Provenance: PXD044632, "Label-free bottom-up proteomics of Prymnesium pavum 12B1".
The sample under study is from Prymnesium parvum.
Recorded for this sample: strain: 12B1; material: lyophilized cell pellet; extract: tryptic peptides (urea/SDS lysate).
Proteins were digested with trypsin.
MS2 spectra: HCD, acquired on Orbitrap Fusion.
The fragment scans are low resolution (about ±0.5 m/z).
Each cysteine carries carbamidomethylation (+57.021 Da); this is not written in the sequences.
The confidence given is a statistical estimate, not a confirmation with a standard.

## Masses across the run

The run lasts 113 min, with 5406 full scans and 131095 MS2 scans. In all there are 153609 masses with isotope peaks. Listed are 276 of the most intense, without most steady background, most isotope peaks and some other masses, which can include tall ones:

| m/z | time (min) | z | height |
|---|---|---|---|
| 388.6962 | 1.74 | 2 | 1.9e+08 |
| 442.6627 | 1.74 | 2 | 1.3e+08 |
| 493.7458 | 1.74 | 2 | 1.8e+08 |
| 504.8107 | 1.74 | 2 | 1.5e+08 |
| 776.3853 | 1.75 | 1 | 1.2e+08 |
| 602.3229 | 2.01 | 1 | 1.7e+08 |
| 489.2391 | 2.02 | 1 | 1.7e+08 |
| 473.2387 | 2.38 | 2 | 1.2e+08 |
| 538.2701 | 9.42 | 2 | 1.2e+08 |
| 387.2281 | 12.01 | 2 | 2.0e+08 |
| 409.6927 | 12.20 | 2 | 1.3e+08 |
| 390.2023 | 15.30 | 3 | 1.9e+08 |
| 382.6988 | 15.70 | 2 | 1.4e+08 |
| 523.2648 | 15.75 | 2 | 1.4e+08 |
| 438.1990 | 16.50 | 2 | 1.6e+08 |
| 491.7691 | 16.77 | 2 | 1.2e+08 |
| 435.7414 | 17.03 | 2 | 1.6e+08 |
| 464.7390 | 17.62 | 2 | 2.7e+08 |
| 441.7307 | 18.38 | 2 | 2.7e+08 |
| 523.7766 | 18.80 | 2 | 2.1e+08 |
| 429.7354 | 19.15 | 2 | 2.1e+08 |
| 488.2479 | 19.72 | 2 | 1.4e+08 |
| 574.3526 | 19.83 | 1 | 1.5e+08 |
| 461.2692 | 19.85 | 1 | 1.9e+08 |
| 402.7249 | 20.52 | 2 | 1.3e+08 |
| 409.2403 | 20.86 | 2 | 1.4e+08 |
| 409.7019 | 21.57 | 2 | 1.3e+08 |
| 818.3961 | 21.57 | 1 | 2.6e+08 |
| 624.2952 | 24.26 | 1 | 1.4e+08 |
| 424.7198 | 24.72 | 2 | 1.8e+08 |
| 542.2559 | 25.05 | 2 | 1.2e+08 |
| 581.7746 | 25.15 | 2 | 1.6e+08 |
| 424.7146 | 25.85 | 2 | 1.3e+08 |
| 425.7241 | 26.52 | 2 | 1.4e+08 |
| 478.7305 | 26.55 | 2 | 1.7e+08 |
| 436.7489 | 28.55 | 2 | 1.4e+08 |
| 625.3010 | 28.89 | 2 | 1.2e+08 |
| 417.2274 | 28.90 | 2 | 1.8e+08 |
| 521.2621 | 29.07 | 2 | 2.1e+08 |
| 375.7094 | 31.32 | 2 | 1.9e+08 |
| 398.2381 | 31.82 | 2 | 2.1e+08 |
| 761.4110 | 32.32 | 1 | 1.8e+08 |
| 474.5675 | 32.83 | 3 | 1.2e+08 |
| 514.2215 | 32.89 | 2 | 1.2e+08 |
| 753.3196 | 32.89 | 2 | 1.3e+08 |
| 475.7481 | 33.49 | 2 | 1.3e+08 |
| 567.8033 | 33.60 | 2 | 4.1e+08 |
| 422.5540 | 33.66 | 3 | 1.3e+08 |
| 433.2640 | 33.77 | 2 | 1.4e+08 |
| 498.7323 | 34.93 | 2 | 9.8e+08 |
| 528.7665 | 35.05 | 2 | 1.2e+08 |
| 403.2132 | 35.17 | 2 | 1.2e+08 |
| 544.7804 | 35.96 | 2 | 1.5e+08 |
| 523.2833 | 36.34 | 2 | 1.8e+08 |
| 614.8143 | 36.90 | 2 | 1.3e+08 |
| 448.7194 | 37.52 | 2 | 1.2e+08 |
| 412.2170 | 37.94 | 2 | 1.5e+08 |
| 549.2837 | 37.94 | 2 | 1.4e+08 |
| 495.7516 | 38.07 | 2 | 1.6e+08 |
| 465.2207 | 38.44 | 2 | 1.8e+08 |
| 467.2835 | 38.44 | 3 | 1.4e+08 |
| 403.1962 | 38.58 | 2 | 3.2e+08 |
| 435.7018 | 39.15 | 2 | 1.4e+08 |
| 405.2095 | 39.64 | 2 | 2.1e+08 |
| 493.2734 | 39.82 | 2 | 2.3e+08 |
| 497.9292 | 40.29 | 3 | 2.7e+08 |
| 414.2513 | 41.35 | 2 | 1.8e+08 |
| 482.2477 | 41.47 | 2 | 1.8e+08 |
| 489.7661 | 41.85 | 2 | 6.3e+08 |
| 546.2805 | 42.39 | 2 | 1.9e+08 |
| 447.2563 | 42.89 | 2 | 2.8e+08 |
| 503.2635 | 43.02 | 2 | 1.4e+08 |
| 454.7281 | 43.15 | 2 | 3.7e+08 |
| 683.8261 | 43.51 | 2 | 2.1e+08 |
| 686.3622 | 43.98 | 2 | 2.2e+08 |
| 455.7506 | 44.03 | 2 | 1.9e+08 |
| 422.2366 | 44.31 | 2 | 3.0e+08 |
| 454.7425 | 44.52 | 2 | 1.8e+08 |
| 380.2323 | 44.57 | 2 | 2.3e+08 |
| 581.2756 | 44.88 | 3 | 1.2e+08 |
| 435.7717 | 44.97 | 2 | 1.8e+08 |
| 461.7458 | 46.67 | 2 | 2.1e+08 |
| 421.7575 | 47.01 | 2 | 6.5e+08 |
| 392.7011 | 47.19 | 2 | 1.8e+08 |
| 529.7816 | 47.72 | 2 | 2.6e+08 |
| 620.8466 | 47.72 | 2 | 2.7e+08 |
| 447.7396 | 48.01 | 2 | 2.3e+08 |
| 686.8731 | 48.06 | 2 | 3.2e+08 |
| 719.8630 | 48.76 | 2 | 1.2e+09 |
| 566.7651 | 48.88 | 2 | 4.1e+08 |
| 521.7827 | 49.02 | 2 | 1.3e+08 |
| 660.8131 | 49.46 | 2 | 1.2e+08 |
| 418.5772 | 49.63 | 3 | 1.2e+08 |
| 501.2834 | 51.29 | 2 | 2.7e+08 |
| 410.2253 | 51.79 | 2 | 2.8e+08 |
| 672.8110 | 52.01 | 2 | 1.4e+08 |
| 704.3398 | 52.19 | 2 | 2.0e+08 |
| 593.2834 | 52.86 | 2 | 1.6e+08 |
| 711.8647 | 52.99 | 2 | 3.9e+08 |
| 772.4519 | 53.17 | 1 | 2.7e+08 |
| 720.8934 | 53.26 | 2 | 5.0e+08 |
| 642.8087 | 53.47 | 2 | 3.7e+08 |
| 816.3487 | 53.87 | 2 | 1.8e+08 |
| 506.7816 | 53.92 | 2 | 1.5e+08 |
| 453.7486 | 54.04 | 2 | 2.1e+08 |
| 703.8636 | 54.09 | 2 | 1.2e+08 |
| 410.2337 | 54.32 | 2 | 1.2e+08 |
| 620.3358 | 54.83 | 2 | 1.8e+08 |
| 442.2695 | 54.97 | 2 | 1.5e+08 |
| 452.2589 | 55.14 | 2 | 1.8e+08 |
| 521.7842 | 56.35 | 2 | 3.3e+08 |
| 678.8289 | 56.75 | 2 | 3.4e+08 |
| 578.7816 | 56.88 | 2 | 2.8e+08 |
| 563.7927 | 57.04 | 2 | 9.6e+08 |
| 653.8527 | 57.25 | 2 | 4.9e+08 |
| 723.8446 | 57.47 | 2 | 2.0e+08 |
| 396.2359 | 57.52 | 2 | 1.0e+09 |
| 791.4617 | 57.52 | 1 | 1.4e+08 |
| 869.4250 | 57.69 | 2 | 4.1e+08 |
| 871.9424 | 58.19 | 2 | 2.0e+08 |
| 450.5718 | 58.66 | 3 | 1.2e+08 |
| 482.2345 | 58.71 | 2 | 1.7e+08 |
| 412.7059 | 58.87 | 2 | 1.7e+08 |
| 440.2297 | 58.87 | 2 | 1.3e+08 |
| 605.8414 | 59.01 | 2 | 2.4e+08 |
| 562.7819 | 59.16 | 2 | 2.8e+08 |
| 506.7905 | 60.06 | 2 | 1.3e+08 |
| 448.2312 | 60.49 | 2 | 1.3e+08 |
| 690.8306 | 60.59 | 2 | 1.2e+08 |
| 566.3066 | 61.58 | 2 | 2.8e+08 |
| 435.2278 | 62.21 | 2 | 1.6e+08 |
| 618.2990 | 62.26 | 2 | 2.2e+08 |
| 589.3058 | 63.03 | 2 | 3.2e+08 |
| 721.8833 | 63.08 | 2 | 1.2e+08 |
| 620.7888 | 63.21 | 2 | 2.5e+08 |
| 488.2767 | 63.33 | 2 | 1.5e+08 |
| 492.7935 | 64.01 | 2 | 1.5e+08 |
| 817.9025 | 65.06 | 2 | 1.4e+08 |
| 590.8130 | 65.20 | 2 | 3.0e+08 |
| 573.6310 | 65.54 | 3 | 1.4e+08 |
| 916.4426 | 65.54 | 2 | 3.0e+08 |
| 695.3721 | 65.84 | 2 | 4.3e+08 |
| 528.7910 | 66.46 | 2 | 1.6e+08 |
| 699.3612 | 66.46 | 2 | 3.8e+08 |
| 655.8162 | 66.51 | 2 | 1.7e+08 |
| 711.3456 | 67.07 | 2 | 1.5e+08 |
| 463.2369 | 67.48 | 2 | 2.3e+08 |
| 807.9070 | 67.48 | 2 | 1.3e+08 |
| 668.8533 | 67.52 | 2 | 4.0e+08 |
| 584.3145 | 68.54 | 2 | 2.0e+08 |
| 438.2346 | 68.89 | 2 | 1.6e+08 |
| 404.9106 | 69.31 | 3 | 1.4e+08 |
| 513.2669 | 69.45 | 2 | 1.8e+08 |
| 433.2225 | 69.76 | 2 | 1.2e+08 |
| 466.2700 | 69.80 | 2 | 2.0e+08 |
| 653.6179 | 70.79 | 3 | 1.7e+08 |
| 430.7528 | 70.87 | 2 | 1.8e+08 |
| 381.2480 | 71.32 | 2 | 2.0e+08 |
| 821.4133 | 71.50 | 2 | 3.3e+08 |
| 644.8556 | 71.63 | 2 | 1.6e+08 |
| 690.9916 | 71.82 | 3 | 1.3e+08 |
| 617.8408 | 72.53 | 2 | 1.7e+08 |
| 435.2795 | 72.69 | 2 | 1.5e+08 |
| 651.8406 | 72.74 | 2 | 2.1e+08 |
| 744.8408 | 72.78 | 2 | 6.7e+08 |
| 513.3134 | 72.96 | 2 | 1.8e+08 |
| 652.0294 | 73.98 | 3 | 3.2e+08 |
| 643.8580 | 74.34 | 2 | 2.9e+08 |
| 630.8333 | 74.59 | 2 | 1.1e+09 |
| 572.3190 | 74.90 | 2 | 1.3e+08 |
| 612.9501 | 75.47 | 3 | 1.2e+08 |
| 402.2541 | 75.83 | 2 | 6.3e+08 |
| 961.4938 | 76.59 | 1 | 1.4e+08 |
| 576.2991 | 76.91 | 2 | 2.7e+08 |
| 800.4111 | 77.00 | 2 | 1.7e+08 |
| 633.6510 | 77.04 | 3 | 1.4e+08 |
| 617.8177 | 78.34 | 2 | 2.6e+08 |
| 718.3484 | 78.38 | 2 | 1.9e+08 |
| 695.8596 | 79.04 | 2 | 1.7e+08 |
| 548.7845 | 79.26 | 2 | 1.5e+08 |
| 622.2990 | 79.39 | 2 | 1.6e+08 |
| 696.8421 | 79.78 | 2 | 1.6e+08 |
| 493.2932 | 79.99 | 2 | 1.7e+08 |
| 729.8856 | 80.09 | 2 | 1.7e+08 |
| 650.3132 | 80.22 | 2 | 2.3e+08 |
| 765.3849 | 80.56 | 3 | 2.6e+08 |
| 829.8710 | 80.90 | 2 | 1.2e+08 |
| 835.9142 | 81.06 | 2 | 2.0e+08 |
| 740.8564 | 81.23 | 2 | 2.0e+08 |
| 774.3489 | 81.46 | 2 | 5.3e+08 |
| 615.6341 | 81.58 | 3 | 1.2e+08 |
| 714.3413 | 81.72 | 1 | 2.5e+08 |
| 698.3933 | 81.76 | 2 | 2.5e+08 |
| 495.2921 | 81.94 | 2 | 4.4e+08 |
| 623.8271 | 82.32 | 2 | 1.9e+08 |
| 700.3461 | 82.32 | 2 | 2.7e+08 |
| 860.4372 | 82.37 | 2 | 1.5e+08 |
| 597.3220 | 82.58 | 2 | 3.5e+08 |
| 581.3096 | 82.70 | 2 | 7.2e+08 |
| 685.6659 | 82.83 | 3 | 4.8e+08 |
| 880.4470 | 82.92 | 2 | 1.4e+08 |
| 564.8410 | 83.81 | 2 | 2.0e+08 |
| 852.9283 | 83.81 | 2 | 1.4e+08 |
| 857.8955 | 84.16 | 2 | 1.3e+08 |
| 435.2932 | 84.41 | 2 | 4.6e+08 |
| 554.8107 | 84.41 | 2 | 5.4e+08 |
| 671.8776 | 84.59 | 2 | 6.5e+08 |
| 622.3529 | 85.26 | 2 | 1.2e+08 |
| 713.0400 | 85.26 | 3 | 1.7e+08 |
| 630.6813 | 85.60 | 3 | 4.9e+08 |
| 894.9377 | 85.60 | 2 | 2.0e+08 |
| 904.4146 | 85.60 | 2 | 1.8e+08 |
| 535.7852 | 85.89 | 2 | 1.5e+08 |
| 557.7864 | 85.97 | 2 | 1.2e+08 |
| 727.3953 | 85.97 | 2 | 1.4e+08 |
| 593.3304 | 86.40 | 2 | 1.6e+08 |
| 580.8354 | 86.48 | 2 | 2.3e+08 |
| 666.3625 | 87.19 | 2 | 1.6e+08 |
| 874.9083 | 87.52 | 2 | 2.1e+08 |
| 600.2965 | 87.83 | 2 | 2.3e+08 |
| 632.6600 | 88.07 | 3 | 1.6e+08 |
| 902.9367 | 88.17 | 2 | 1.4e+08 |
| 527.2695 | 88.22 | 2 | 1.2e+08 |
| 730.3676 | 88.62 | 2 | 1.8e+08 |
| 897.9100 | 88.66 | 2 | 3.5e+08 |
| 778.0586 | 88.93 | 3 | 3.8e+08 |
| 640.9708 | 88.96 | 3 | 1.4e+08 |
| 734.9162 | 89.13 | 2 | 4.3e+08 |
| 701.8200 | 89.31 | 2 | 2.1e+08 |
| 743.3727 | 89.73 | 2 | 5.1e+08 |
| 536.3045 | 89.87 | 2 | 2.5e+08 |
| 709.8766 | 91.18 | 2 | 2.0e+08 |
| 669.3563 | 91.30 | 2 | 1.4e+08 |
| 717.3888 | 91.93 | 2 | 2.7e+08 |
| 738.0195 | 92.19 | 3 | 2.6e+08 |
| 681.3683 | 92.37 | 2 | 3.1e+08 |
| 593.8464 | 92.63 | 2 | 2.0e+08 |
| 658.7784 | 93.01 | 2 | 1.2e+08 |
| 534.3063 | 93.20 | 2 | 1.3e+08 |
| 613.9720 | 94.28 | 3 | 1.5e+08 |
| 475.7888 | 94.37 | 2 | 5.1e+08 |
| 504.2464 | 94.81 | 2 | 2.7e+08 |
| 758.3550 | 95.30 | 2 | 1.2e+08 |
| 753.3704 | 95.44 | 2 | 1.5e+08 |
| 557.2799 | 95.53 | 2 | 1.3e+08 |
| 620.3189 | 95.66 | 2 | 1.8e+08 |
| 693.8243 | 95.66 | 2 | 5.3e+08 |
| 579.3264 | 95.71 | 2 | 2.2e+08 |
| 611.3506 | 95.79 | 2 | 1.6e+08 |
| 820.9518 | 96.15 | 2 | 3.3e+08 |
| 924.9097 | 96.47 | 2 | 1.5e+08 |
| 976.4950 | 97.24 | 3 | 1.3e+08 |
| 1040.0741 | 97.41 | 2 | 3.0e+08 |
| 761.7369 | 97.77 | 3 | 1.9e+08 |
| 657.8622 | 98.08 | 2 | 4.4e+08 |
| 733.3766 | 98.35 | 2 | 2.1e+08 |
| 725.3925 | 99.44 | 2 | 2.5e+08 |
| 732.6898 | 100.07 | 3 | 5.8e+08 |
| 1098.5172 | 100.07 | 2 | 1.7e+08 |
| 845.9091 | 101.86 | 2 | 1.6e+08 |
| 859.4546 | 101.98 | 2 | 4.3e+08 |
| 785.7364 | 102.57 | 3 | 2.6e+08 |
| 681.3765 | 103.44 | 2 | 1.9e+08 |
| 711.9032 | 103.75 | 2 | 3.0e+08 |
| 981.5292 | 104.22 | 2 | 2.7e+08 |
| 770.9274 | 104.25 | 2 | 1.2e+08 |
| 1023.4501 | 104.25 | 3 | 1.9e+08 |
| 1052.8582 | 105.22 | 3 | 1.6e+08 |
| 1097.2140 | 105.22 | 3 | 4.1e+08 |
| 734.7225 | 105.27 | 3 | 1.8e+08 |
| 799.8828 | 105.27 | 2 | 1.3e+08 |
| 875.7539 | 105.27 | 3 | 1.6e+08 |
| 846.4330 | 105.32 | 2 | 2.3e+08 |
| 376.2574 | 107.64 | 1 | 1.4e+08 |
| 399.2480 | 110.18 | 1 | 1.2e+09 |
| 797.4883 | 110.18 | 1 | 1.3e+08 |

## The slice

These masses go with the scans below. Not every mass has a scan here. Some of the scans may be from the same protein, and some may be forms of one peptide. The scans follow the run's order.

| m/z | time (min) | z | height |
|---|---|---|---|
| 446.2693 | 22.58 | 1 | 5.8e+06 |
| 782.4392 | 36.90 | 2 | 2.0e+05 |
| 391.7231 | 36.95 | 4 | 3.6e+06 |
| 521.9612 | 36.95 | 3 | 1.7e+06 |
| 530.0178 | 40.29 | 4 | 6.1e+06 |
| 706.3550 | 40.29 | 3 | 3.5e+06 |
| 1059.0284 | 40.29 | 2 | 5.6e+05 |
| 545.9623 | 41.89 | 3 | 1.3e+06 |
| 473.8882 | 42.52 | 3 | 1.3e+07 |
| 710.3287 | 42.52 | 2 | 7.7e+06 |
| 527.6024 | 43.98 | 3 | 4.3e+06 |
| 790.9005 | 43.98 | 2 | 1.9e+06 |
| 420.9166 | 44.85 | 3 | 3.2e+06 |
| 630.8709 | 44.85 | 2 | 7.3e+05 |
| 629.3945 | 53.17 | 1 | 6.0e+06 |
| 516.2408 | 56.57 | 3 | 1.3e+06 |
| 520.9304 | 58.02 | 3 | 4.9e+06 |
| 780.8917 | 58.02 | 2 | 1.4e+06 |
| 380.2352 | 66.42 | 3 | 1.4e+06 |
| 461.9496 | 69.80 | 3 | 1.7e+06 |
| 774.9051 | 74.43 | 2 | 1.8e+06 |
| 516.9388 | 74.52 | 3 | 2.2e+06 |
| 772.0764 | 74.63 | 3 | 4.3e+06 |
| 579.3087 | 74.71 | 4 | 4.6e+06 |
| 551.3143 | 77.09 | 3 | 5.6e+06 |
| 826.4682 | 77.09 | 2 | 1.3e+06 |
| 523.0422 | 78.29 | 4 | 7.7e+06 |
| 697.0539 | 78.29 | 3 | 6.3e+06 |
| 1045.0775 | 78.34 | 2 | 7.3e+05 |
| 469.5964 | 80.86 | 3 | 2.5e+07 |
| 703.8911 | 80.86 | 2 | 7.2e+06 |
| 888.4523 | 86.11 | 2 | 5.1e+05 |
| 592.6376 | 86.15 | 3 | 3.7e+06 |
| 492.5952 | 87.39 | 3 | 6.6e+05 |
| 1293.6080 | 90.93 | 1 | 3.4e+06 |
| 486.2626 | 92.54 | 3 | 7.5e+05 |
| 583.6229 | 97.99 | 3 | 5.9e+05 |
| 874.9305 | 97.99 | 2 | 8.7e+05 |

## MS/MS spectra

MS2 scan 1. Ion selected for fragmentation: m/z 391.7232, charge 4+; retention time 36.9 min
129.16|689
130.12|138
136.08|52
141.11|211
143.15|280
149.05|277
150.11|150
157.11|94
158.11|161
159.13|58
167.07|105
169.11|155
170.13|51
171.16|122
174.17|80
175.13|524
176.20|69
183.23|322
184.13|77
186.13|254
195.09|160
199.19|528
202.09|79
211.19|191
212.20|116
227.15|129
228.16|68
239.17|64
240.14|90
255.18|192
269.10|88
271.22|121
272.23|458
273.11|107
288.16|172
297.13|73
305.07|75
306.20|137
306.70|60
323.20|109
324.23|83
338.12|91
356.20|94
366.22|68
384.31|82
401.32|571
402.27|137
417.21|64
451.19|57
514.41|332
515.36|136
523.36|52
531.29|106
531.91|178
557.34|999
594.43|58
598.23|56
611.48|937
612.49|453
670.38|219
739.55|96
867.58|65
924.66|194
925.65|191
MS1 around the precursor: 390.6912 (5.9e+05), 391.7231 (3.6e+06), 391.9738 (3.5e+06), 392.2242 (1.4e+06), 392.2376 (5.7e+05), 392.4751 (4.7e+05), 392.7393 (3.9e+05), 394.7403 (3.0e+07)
Proposed sequence: VANSMHGQKPILLR, probability 99%
Fragment ions:
  611.48 y5
  401.32 y3
  175.13 y1
  612.49 y5 iso1
  514.41 y4
  143.15 a2
  924.66 y8
  288.16 y2
  158.11 y1-NH3
  402.27 y3 iso1
  515.36 y4 iso1
  171.16 b2
  271.22 y2-NH3
  531.29 y9^2+
  739.55 y6
  157.11 y1-H2O
  384.31 y3-NH3
  867.58 y7
  594.43 y5-NH3

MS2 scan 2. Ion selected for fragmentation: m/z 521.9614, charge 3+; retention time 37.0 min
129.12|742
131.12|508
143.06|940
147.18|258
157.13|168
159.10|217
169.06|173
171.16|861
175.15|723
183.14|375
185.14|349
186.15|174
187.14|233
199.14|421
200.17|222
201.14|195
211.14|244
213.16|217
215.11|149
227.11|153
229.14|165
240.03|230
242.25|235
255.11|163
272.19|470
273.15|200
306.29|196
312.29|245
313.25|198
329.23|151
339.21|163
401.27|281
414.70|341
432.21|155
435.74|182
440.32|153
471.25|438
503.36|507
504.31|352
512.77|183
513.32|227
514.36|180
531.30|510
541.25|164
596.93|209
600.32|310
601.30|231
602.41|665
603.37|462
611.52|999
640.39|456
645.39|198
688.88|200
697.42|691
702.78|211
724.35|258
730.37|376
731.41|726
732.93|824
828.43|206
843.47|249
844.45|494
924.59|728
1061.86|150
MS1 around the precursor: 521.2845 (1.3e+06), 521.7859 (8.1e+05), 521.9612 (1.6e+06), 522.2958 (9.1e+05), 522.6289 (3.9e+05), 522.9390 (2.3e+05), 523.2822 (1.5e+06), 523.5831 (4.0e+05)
Same neutral mass as scan 1, in a different charge state and at about the same time. Shared peaks include scan 1's b2, y1, y3, y5, y8 and y9^2+.
Proposed sequence: VANSMHGQKPILLR, probability 99%
Fragment ions:
  611.52 y5
  171.16 b2
  732.93 y13^2+
  924.59 y8
  175.15 y1
  697.42 b7 or y12^2+
  531.30 y9^2+
  503.36 b5
  640.39 b6
  401.27 y3
  596.93 y10^2+
  306.29 y5^2+
  157.13 y1-H2O
  1061.86 y9

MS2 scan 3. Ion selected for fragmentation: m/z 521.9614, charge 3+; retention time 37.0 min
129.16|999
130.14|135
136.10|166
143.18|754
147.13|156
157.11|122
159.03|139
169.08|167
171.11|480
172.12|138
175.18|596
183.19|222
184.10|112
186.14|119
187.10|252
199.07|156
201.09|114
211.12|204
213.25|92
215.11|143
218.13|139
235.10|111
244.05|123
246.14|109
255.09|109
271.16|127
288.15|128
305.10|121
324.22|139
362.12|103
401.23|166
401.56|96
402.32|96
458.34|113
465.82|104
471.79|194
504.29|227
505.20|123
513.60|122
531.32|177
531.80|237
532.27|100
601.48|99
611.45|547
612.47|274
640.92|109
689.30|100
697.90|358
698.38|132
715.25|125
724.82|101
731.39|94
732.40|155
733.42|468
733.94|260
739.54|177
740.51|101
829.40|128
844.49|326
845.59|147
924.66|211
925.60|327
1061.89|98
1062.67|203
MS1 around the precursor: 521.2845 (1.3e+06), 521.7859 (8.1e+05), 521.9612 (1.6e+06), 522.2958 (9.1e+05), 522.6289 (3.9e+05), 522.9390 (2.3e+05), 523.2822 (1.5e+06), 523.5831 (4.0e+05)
Same precursor as scan 2 and at about the same time. Shared peaks include scan 2's b2, y1, y3, y5, y8 and y9^2+.
Proposed sequence: VANSMHGQKPILLR, probability 99%
Fragment ions:
  143.18 a2
  175.18 y1
  611.45 y5
  171.11 b2
  612.47 y5 iso1
  924.66 y8
  739.54 y6
  531.32 y9^2+
  401.23 y3
  288.15 y2
  271.16 y2-NH3
  157.11 y1-H2O
  740.51 y6 iso1

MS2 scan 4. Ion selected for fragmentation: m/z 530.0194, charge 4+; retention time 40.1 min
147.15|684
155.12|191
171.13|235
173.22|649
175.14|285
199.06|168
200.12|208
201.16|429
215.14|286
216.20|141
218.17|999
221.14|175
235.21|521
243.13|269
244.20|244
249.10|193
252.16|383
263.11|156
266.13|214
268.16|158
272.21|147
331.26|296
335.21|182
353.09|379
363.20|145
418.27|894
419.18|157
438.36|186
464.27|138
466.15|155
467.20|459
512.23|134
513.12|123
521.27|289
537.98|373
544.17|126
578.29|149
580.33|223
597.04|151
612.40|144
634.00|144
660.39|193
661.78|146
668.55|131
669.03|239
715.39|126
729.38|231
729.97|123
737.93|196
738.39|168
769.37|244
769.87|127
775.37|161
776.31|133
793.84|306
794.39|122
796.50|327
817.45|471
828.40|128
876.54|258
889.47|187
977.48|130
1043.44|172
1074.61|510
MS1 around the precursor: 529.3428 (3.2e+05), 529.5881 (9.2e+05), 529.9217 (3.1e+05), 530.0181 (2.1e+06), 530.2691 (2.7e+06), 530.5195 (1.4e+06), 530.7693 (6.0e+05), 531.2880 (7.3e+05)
Proposed sequence: LSQHNPTQHPTSEELSIAK, probability 99%
Fragment ions:
  218.17 y2
  418.27 y4
  147.15 y1
  173.22 a2
  1074.61 y10
  201.16 b2
  537.98 y10^2+
  793.84 b14^2+
  331.26 y3
  876.54 y8
  769.37 y14^2+
  669.03 y18^3+
  729.38 b13^2+
  580.33 b5
  200.12 y2-H2O
  660.39 y6
  889.47 b8-NH3
  1043.44 b9
  419.18 y4 iso1
  612.40 b11-H2O^2+

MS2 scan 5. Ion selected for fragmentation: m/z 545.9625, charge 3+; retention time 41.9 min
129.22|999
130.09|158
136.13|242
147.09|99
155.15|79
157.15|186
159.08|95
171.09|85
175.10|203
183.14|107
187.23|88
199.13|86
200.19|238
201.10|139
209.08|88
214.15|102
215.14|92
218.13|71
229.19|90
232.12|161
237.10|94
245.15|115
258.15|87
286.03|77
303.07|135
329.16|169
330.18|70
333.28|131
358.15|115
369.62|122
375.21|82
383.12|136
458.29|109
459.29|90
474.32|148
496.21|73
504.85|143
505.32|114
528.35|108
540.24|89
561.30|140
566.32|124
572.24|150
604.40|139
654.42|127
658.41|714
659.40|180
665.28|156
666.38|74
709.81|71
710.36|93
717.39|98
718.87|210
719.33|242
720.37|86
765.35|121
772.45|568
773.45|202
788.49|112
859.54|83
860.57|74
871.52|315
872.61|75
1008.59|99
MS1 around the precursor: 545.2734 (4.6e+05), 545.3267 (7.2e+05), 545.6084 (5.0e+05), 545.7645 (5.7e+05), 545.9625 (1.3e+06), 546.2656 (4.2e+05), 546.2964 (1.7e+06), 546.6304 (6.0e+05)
Proposed sequence: AKEDLAHVNPSVTVR, probability 99%
Fragment ions:
  658.41 y6
  772.45 y7
  871.52 y8
  200.19 b2
  718.87 y13^2+
  175.10 y1
  773.45 y7 iso1
  157.15 y1-H2O
  659.40 y6 iso1
  329.16 b3
  474.32 y4
  504.85 y9^2+
  561.30 y5
  383.12 b7^2+
  654.42 y12^2+
  765.35 b7
  183.14 b2-NH3
  1008.59 y9
  375.21 y3
  872.61 y8 iso1
  709.81 y13-H2O^2+

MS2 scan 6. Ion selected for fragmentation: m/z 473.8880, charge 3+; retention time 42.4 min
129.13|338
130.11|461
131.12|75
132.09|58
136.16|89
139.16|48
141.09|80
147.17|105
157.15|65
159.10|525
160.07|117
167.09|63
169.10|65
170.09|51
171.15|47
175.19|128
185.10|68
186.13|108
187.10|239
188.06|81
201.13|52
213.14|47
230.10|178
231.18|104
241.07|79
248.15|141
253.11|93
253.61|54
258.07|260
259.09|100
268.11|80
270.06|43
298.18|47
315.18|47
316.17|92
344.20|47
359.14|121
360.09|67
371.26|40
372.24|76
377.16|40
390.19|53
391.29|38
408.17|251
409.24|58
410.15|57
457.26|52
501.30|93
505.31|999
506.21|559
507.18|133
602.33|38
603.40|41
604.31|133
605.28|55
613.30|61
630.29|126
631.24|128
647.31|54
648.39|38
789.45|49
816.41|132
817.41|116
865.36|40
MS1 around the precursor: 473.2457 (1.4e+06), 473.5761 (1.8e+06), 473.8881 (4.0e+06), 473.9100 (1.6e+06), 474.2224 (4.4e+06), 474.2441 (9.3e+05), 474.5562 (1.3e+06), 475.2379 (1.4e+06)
Proposed sequence: GKGEEEWVPCTK, probability 99%
Fragment ions:
  505.31 y4
  159.10 imm(W)
  130.11 y1-NH3
  129.13 y1-H2O
  408.17 y3
  230.10 y2-H2O
  248.15 y2
  604.31 y5
  816.41 b7
  630.29 b6
  186.13 b2
  147.17 y1
  253.11 y4^2+
  501.30 b5
  372.24 b4
  169.10 b2-NH3
  613.30 b6-NH3
  409.24 y3 iso1
  605.28 y5 iso1
  390.19 y3-H2O
  344.20 a4

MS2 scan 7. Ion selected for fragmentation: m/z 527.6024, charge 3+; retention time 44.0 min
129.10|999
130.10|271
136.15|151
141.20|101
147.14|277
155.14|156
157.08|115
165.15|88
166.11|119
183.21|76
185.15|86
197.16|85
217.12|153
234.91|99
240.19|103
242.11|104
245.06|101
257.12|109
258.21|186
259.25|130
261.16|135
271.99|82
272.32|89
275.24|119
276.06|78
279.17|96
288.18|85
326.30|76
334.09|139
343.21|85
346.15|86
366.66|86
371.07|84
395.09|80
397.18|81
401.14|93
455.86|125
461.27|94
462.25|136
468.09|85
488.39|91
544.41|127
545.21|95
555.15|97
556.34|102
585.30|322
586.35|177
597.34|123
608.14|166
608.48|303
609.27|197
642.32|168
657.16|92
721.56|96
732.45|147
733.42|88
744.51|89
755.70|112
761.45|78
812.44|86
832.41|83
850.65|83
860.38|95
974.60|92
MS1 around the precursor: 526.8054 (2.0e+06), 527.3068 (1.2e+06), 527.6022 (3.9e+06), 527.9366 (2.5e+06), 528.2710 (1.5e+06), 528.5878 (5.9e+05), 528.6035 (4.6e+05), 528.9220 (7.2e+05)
Proposed sequence: LKDEVM[Oxidation]QIM[Oxidation]SVQK, probability 99%
Fragment ions:
  129.10 y1-H2O
  585.30 b5
  608.48 y5
  147.14 y1
  258.21 y2-NH3
  732.45 b6
  275.24 y2
  242.11 b2
  721.56 y6
  860.38 b7
  461.27 y4
  733.42 b6 iso1
  366.66 b6^2+

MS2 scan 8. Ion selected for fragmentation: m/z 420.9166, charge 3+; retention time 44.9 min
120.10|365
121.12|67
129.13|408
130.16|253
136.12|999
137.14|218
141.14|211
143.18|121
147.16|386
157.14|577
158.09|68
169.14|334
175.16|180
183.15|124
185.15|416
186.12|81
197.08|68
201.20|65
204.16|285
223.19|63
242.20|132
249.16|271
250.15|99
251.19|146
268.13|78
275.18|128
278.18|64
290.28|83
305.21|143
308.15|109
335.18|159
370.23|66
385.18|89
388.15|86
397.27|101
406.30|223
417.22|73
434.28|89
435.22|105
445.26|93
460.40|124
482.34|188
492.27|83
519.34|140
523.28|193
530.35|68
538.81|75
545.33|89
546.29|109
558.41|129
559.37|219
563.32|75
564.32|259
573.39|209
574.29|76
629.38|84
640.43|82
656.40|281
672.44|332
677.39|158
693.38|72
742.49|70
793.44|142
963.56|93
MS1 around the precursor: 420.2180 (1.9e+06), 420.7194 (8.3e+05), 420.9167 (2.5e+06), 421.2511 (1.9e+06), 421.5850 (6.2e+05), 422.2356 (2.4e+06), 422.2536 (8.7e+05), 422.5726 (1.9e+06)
Proposed sequence: IALGLHHLTTGK, probability 99%
Fragment ions:
  157.14 a2
  185.15 b2
  129.13 y1-H2O
  147.16 y1
  204.16 y2
  656.40 y6
  406.30 y4
  482.34 y9^2+
  305.21 y3
  793.44 y7
  519.34 y5
  397.27 y7^2+
  963.56 y9
  538.81 y10^2+
  742.49 b7

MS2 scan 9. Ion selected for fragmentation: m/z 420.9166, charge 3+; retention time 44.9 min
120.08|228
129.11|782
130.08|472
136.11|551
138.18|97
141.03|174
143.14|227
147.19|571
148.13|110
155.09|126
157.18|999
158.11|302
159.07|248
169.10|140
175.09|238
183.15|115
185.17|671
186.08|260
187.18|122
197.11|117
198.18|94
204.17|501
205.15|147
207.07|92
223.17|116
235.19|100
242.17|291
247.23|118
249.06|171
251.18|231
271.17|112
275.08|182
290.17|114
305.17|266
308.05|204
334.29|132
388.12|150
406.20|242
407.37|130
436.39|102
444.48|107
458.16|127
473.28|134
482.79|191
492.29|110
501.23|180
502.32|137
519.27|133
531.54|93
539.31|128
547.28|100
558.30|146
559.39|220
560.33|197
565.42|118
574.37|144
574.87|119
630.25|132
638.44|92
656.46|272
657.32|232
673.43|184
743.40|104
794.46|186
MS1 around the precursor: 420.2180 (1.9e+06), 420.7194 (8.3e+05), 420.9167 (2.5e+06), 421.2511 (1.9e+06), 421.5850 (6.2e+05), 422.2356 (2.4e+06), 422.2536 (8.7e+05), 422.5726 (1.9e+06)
Same precursor as scan 8 and at about the same time. Recurring here: scan 8's b2, y1, y2, y3, y4, y5 and y6.
Proposed sequence: IALGLHHLTTGK, probability 99%
Fragment ions:
  157.18 a2
  129.11 y1-H2O
  185.17 b2
  147.19 y1
  204.17 y2
  656.46 y6
  305.17 y3
  406.20 y4
  574.37 y11^2+
  519.27 y5

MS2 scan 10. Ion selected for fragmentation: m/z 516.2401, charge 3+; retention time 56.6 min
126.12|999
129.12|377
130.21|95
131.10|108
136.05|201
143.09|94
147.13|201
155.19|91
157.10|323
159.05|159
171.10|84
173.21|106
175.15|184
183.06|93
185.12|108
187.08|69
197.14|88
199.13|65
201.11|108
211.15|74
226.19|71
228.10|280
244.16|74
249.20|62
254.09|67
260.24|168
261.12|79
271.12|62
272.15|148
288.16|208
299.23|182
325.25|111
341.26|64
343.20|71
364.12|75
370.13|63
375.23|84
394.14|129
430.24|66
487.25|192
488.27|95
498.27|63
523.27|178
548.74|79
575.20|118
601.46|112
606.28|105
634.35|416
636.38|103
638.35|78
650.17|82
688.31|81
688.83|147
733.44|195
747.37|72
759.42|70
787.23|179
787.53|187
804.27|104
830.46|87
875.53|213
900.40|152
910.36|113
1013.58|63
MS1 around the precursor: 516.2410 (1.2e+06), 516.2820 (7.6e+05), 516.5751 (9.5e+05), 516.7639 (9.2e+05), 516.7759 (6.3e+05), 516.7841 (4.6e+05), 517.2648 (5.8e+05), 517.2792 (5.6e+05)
Proposed sequence: no reliable match

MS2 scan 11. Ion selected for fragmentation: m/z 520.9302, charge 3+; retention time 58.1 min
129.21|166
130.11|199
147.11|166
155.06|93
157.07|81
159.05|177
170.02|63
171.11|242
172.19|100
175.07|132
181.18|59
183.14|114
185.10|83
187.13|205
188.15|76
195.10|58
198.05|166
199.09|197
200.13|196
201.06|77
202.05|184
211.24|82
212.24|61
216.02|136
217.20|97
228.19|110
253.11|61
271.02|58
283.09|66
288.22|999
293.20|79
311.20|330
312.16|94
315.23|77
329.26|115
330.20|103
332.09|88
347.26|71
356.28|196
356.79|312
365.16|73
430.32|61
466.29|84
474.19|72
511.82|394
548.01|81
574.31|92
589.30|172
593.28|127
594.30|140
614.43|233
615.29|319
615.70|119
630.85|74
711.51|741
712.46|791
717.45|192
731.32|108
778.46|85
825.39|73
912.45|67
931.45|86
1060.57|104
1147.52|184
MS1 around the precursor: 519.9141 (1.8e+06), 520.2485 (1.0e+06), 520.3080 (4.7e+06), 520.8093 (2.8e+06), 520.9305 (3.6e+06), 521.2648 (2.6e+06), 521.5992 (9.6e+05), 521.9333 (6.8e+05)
Proposed sequence: VSNLSEDVKDADLR, probability 99%
Fragment ions:
  288.22 y2
  311.20 y8^3+
  187.13 b2
  717.45 y6
  1147.52 y10
  159.05 a2
  589.30 y5
  175.07 y1
  731.32 y13^2+
  1060.57 y9
  574.31 y10^2+
  931.45 y8
  466.29 y8^2+
  157.07 y1-H2O
  630.85 y11^2+
  474.19 y4
  283.09 b3-H2O

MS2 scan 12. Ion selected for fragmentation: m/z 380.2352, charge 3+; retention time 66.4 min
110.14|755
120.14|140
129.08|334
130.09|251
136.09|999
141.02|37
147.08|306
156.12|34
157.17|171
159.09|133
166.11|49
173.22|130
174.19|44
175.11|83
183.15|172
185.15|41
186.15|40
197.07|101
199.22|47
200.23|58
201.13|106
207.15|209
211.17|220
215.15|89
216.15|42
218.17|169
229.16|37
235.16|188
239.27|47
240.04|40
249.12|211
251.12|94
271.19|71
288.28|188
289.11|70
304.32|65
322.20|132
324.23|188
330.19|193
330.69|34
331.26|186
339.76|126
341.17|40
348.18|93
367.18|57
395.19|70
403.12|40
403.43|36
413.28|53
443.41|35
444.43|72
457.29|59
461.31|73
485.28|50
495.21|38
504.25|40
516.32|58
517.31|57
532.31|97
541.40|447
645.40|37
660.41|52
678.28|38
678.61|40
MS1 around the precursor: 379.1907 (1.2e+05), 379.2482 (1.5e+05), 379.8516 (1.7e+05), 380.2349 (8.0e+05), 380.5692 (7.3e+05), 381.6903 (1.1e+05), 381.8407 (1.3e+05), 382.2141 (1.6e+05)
Proposed sequence: LYAIHPLLAK, probability 99%
Fragment ions:
  136.09 imm(Y)
  110.14 imm(H)
  541.40 y5
  129.08 y1-H2O
  147.08 y1
  249.12 a2
  330.19 b3-H2O
  218.17 y2
  201.13 y2-NH3
  348.18 b3 or b6^2+
  444.43 y4
  271.19 y5^2+

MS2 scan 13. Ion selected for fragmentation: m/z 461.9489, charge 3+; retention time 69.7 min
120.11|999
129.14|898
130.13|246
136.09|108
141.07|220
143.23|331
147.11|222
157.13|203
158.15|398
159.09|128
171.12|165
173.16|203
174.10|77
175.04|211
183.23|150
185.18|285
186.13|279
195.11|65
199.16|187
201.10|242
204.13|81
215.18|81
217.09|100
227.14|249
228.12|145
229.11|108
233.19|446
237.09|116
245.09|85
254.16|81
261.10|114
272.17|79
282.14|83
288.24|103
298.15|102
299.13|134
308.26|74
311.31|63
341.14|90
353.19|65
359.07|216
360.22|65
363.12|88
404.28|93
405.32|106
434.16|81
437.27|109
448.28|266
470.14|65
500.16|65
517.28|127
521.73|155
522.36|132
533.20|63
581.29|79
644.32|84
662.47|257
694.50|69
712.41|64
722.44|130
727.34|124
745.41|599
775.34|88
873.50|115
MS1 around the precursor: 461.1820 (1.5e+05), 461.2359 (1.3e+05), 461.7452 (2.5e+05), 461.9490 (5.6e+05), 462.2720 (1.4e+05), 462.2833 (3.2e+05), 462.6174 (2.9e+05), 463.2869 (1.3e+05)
Proposed sequence: unknown

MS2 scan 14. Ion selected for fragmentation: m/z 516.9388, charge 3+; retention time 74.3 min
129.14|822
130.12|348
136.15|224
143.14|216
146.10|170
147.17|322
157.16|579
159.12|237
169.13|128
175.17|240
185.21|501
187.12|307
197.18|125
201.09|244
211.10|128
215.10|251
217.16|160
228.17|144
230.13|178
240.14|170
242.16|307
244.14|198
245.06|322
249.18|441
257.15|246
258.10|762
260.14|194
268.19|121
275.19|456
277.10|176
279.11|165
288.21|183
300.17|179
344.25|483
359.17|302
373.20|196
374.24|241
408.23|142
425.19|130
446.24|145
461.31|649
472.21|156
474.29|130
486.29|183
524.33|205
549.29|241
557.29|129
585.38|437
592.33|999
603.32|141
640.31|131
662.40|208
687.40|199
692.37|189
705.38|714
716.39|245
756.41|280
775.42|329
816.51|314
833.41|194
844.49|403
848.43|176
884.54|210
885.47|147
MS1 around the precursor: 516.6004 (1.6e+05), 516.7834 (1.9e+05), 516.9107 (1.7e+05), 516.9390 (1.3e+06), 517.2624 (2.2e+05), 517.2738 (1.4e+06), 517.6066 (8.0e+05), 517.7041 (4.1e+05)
Against scan 7, the neutral mass is about 31.99 Da lighter. Shared peaks include that scan's b2, b5, y1, y2 and y4.
Proposed sequence: LKDEVMQIMSVQK, probability 99%
Fragment ions:
  592.33 y5
  129.14 y1-H2O
  705.38 y6
  461.31 y4
  275.19 y2
  585.38 b5
  844.49 b7
  147.17 y1
  242.16 b2
  359.17 b6^2+
  257.15 y2-H2O
  716.39 b6
  374.24 y3
  833.41 y7
  486.29 b4

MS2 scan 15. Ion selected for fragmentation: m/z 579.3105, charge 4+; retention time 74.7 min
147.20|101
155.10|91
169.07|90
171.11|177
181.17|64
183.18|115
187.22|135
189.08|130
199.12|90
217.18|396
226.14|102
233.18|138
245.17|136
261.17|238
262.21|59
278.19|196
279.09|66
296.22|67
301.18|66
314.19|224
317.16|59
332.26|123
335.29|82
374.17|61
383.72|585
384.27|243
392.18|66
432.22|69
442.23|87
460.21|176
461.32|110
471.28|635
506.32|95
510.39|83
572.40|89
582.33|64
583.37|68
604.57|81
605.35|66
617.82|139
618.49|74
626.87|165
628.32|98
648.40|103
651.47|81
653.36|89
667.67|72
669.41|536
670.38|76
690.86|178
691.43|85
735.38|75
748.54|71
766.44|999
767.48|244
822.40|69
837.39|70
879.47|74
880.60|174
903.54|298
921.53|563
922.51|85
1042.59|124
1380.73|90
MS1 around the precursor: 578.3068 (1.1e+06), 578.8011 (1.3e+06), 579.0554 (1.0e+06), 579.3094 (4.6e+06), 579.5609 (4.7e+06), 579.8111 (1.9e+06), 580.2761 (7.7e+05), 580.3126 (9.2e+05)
Proposed sequence: IFLHHSSVPFSAGPAPPTPIGGK, probability 99%
Fragment ions:
  766.44 y8
  471.28 y5
  383.72 y8^2+
  921.53 b8
  669.41 y7
  903.54 b8-H2O
  767.48 y8 iso1
  261.17 y3 or b2
  690.86 b13^2+
  626.87 b11^2+
  617.82 b11-H2O^2+
  233.18 a2
  648.40 b5
  147.20 y1
  1380.73 b13
  572.40 y6
  653.36 b12-H2O^2+
  442.23 b12^3+
  335.29 y7^2+
  651.47 y7-H2O
  670.38 y7 iso1
  735.38 b6
  748.54 y8-H2O
  837.39 y9
  822.40 b7
  583.37 b10^2+

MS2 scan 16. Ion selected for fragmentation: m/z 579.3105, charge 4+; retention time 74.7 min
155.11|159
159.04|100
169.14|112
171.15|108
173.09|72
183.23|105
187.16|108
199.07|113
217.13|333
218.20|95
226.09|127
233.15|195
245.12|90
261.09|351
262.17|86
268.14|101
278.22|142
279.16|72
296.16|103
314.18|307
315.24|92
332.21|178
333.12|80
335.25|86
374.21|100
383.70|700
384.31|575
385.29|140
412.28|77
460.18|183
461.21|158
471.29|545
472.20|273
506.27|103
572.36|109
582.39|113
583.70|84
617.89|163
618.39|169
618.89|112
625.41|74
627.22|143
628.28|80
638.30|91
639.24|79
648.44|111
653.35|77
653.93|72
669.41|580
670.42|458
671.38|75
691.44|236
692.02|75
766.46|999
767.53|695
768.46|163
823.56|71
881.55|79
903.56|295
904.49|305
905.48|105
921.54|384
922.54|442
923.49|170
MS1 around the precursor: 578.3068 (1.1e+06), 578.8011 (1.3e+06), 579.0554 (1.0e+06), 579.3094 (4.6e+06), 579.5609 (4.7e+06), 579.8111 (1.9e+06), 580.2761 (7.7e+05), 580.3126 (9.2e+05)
Same precursor as scan 15 and at about the same time. Recurring here: scan 15's b5, b8, y5, y6, y7, y7^2+, y8 and y8^2+.
Proposed sequence: IFLHHSSVPFSAGPAPPTPIGGK, probability 99%
Fragment ions:
  766.46 y8
  383.70 y8^2+
  669.41 y7
  471.29 y5
  922.54 b18^2+
  921.54 b8
  261.09 y3 or b2
  903.56 b8-H2O
  233.15 a2
  617.89 b11-H2O^2+
  648.44 b5
  572.36 y6
  187.16 y2-NH3
  374.21 y4 or b3
  335.25 y7^2+
  653.35 b12-H2O^2+
  823.56 b16^2+

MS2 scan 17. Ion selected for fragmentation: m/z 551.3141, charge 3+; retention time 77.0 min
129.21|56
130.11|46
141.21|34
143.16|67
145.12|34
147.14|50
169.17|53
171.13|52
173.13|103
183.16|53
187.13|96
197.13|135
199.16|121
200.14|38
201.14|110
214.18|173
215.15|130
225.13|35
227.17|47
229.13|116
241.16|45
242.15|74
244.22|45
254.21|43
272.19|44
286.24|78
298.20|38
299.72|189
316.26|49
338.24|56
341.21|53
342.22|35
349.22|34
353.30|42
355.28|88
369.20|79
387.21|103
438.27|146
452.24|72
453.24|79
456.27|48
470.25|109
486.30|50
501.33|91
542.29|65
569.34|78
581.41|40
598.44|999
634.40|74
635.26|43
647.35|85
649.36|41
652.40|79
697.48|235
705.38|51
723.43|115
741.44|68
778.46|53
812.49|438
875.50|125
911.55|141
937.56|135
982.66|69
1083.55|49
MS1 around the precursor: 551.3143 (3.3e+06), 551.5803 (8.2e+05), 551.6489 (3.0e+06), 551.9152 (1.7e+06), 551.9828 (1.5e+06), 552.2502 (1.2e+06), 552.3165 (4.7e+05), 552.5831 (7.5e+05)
Proposed sequence: QLLDVTAVDVPTRPK, probability 99%
Fragment ions:
  598.44 y5
  812.49 y7
  697.48 y6
  299.72 y5^2+
  214.18 a2
  911.55 y8
  937.56 b9-H2O
  723.43 b7-H2O
  470.25 b4
  501.33 y4
  355.28 b3
  652.40 b6-H2O
  453.24 b4-NH3
  569.34 b5
  242.15 b2
  452.24 b4-H2O
  982.66 y9
  741.44 b7
  542.29 y10^2+
  129.21 y1-H2O
  338.24 b3-NH3
  147.14 y1
  1083.55 y10
  456.27 y8^2+
  227.17 y2-NH3
  244.22 y2
  649.36 y12^2+
  581.41 y5-NH3
  225.13 b2-NH3
  349.22 y6^2+

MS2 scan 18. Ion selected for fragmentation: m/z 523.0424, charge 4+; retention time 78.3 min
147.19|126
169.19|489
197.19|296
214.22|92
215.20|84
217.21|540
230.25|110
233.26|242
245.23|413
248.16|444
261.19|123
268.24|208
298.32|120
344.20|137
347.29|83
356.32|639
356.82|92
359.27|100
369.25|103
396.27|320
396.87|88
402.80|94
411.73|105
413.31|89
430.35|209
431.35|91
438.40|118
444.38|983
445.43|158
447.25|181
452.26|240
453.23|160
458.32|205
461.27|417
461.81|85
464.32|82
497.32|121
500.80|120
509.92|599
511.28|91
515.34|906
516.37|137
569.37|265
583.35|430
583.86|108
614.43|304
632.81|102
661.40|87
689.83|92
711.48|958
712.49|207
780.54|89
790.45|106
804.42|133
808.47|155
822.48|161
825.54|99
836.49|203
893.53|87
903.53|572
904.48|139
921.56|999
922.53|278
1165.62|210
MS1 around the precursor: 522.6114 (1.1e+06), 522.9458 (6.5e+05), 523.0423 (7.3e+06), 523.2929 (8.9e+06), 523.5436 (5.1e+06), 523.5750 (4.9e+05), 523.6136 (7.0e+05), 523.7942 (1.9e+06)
Proposed sequence: IFLHHSSVPFVNPVAPVTK, probability 99%
Fragment ions:
  921.56 b8 or b17^2+
  444.38 y4
  711.48 y7
  515.34 y5
  356.32 b3-H2O or y7^2+
  509.92 b9^2+
  903.53 b8-H2O
  248.16 y2
  583.35 b10^2+
  461.27 b8^2+
  614.43 y6
  233.26 a2
  1165.62 b10
  712.49 y7 iso1
  822.48 b7
  445.43 y4 iso1
  808.47 y8-NH3
  904.48 b8-H2O iso1
  516.37 y5 iso1
  804.42 b7-H2O
  147.19 y1
  261.19 b2
  497.32 y5-H2O
  500.80 b9-H2O^2+
  411.73 b7^2+
  632.81 b11^2+
  825.54 y8
  689.83 b12^2+
  511.28 b4
  413.31 y8^2+
  893.53 a8
  347.29 y3

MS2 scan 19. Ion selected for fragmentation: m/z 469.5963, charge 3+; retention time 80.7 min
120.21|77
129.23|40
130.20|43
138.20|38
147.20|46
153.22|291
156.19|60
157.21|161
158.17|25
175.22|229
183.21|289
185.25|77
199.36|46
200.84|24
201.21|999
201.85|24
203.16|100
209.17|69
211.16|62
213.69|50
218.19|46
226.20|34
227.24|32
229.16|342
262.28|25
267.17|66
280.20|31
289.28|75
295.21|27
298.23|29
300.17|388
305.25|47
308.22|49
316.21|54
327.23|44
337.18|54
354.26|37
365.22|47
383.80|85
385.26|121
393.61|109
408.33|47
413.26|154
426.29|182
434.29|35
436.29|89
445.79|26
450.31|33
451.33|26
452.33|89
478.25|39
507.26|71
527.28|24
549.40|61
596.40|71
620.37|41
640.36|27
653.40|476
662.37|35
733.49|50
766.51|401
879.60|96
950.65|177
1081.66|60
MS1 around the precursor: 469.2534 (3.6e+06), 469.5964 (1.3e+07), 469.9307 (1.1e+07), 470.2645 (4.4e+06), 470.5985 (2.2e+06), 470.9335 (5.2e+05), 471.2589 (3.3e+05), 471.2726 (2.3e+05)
Proposed sequence: EVPMAILGGIHAAK, probability 99%
Fragment ions:
  201.21 a2
  653.40 y7
  766.51 y8
  229.16 b2
  426.29 y4
  950.65 y10
  393.61 y12^3+
  879.60 y9
  383.80 y8^2+
  289.28 y3
  596.40 y6
  211.16 b2-H2O
  1081.66 y11
  213.69 y4^2+
  308.22 b3-H2O
  218.19 y2
  147.20 y1
  327.23 y7^2+
  298.23 a3

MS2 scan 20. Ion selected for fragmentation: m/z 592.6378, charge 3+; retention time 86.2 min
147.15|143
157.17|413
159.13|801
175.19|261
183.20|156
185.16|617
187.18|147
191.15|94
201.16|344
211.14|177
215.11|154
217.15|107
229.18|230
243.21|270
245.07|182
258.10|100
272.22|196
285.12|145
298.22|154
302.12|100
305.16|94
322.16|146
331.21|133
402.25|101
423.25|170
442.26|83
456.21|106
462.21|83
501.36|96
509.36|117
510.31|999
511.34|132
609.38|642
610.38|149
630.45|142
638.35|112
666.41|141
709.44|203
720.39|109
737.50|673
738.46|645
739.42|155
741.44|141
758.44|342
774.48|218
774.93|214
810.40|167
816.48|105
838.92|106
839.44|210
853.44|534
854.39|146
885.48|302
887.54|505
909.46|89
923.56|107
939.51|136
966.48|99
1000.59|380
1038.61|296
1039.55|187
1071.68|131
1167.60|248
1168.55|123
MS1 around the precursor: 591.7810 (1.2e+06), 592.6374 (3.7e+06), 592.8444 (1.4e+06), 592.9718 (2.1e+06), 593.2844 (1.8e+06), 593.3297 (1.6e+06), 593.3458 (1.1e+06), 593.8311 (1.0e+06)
Proposed sequence: VEARPLAWDEVSTFR, probability 99%
Fragment ions:
  510.31 y4
  159.13 imm(W)
  737.50 b7
  738.46 y6
  609.38 y5
  853.44 y7
  157.17 y1-H2O
  201.16 a2
  1038.61 b9
  175.19 y1
  1167.60 b10
  229.18 b2
  774.48 y13^2+
  272.22 a3
  211.14 b2-H2O
  423.25 y3
  739.42 y6 iso1
  610.38 y5 iso1
  322.16 y2
  854.39 y7 iso1
  666.41 b6
  511.34 y4 iso1
  1168.55 b10 iso1
  720.39 y6-H2O
  923.56 b8
  456.21 b4
  838.92 y14^2+
  305.16 y2-NH3 or y5^2+
  462.21 b8^2+

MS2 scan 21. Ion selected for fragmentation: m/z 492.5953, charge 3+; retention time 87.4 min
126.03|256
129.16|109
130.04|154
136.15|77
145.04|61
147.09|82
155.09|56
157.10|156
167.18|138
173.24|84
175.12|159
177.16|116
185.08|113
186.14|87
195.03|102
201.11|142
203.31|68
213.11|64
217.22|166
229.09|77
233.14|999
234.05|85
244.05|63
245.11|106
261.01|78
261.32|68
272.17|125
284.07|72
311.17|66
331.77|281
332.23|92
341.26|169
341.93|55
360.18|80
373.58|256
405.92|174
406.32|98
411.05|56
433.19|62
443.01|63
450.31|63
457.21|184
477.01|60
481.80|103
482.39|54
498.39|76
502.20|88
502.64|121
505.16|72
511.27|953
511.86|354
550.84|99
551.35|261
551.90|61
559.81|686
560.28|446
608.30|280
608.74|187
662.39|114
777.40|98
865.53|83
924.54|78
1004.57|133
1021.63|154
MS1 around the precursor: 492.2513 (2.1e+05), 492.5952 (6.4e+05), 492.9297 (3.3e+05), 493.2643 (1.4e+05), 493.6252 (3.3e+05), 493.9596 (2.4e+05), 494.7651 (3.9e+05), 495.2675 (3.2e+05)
Proposed sequence: FIPPPFDFSRPR, probability 99%
Fragment ions:
  233.14 a2
  511.27 y8^2+
  559.81 y9^2+
  331.77 y5^2+
  608.30 y10^2+
  175.12 y1
  157.10 y1-H2O
  1021.63 y8
  272.17 y2
  662.39 y5
  777.40 y6
  261.01 b2
  924.54 y7
  498.39 y4-NH3

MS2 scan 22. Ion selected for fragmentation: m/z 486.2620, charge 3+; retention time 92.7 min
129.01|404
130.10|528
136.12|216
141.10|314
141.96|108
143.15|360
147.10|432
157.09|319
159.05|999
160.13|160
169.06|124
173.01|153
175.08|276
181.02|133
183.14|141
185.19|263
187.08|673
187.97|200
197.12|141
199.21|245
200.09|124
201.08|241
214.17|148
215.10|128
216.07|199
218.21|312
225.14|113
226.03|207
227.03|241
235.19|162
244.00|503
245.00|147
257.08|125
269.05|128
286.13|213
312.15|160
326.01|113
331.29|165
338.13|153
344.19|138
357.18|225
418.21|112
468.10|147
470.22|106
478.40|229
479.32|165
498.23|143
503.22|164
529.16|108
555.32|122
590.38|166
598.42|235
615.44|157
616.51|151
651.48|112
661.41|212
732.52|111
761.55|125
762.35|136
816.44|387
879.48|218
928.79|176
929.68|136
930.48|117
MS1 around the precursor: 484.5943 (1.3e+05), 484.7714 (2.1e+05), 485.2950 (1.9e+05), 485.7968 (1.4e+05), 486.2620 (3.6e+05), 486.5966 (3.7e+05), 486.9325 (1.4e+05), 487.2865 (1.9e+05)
Proposed sequence: DAVNELSLHFLAK, probability 99%
Fragment ions:
  159.05 a2
  187.08 b2
  130.10 y1-NH3
  147.10 y1
  129.01 y1-H2O
  218.21 y2
  478.40 y4
  286.13 b3
  331.29 y3
  615.44 y5
  169.06 b2-H2O

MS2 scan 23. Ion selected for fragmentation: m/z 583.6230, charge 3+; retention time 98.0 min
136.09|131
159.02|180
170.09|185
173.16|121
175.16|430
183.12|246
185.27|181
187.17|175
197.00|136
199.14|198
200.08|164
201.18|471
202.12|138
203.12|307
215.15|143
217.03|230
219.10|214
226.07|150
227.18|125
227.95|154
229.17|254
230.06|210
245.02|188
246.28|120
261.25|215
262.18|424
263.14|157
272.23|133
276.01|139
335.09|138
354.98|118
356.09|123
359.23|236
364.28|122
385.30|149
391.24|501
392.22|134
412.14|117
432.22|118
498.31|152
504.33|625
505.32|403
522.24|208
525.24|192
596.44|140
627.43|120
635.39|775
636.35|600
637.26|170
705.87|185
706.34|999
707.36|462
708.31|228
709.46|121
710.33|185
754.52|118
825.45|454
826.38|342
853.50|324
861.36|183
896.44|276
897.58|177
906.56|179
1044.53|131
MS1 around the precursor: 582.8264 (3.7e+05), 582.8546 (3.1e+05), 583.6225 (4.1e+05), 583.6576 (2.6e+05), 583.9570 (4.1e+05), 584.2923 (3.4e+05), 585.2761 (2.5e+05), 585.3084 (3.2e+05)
Proposed sequence: VPLSQANDAFAMIESR, probability 98%
Fragment ions:
  706.34 y6
  635.39 y5
  504.33 y4
  391.24 y3
  707.36 y6 iso1
  825.45 b8 or y15^2+
  175.16 y1
  262.18 y2
  853.50 y7
  896.44 b9
  522.24 b10^2+
  525.24 b5
  710.33 b7
  897.58 b9 iso1
  596.44 b6
  392.22 y3 iso1

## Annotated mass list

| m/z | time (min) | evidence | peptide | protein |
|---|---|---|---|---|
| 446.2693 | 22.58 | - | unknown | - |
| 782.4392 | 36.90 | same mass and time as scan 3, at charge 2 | VANSMHGQKPILLR | AP-1 complex subunit gamma (A0AB34K4Y2) |
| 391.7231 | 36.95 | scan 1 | VANSMHGQKPILLR | AP-1 complex subunit gamma (A0AB34K4Y2) |
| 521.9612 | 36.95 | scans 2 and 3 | VANSMHGQKPILLR | AP-1 complex subunit gamma (A0AB34K4Y2) |
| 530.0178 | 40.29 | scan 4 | LSQHNPTQHPTSEELSIAK | Small COPII coat GTPase SAR1 (A0AB34IT72) |
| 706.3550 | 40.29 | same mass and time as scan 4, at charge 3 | LSQHNPTQHPTSEELSIAK | Small COPII coat GTPase SAR1 (A0AB34IT72) |
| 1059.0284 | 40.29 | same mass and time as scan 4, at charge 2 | LSQHNPTQHPTSEELSIAK | Small COPII coat GTPase SAR1 (A0AB34IT72) |
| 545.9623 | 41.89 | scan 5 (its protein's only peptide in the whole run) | AKEDLAHVNPSVTVR | AD domain-containing protein (A0AB34JJH7) (rests on one peptide) |
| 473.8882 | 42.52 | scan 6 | GKGEEEWVPCTK | Small ribosomal subunit protein uS5 (A0AB34J8R8) |
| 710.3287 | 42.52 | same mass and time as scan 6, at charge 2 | GKGEEEWVPCTK | Small ribosomal subunit protein uS5 (A0AB34J8R8) |
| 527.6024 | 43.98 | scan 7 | LKDEVM[Oxidation]QIM[Oxidation]SVQK | Small ribosomal subunit protein uS5 (A0AB34J8R8) |
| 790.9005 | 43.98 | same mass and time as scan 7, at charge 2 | LKDEVM[Oxidation]QIM[Oxidation]SVQK | Small ribosomal subunit protein uS5 (A0AB34J8R8) |
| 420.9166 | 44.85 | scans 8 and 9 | IALGLHHLTTGK | Small COPII coat GTPase SAR1 (A0AB34IT72) |
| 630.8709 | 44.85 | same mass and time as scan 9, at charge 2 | IALGLHHLTTGK | Small COPII coat GTPase SAR1 (A0AB34IT72) |
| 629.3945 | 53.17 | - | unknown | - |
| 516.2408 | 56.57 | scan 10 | unknown | - |
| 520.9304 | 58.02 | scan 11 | VSNLSEDVKDADLR | Eukaryotic translation initiation factor 3 subunit G (A0AB34K1G2) |
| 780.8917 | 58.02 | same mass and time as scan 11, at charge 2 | VSNLSEDVKDADLR | Eukaryotic translation initiation factor 3 subunit G (A0AB34K1G2) |
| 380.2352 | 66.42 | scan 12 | LYAIHPLLAK | Glycosyl transferase family 25 domain-containing protein (A0AB34JAI3) |
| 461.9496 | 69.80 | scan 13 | unknown | - |
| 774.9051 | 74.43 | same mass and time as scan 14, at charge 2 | LKDEVMQIMSVQK | Small ribosomal subunit protein uS5 (A0AB34J8R8) |
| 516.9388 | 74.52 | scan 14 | LKDEVMQIMSVQK | Small ribosomal subunit protein uS5 (A0AB34J8R8) |
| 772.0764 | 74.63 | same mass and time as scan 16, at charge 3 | IFLHHSSVPFSAGPAPPTPIGGK | Uncharacterized protein (A0AB34JP17) |
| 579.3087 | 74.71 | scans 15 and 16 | IFLHHSSVPFSAGPAPPTPIGGK | Uncharacterized protein (A0AB34JP17) |
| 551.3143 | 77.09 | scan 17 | QLLDVTAVDVPTRPK | NADH:ubiquinone oxidoreductase 30kDa subunit domain-containing protein (A0AB34J8U6) |
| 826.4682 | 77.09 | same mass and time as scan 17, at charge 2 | QLLDVTAVDVPTRPK | NADH:ubiquinone oxidoreductase 30kDa subunit domain-containing protein (A0AB34J8U6) |
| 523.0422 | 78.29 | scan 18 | IFLHHSSVPFVNPVAPVTK | Uncharacterized protein (A0AB34JP17) |
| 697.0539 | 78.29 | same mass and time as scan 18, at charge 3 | IFLHHSSVPFVNPVAPVTK | Uncharacterized protein (A0AB34JP17) |
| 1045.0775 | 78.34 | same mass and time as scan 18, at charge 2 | IFLHHSSVPFVNPVAPVTK | Uncharacterized protein (A0AB34JP17) |
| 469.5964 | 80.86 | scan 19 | EVPMAILGGIHAAK | Small ribosomal subunit protein uS5 (A0AB34J8R8) |
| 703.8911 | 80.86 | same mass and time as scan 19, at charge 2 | EVPMAILGGIHAAK | Small ribosomal subunit protein uS5 (A0AB34J8R8) |
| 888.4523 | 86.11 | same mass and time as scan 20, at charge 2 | VEARPLAWDEVSTFR | Branched-chain-amino-acid transaminase (A0AB34IZP2) |
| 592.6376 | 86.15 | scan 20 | VEARPLAWDEVSTFR | Branched-chain-amino-acid transaminase (A0AB34IZP2) |
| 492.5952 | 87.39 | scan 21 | FIPPPFDFSRPR | Small ribosomal subunit protein mS29 (A0AB34IPZ9) |
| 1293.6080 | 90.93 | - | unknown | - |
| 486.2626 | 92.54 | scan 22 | DAVNELSLHFLAK | T-complex protein 1 subunit delta (A0AB34IE59) |
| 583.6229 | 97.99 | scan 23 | VPLSQANDAFAMIESR | Enoyl reductase (ER) domain-containing protein (A0AB34K8X8) |
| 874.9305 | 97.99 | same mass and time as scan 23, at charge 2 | VPLSQANDAFAMIESR | Enoyl reductase (ER) domain-containing protein (A0AB34K8X8) |

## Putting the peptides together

- Scans 4, 8 and 9: 2 peptides of Small COPII coat GTPase SAR1 (AB1Y20_008458, A0AB34IT72). These scans cover residues 45-63 and 144-155 of its 191 residues.
- Scans 6, 7, 14 and 19: 3 peptides of Small ribosomal subunit protein uS5 (AB1Y20_004069, A0AB34J8R8). These scans cover residues 42-53, 90-102 and 134-147 of its 285 residues.
- Scans 15, 16 and 18: 2 peptides of Uncharacterized protein (AB1Y20_018236, A0AB34JP17). These scans cover residues 269-287 and 432-454 of its 454 residues.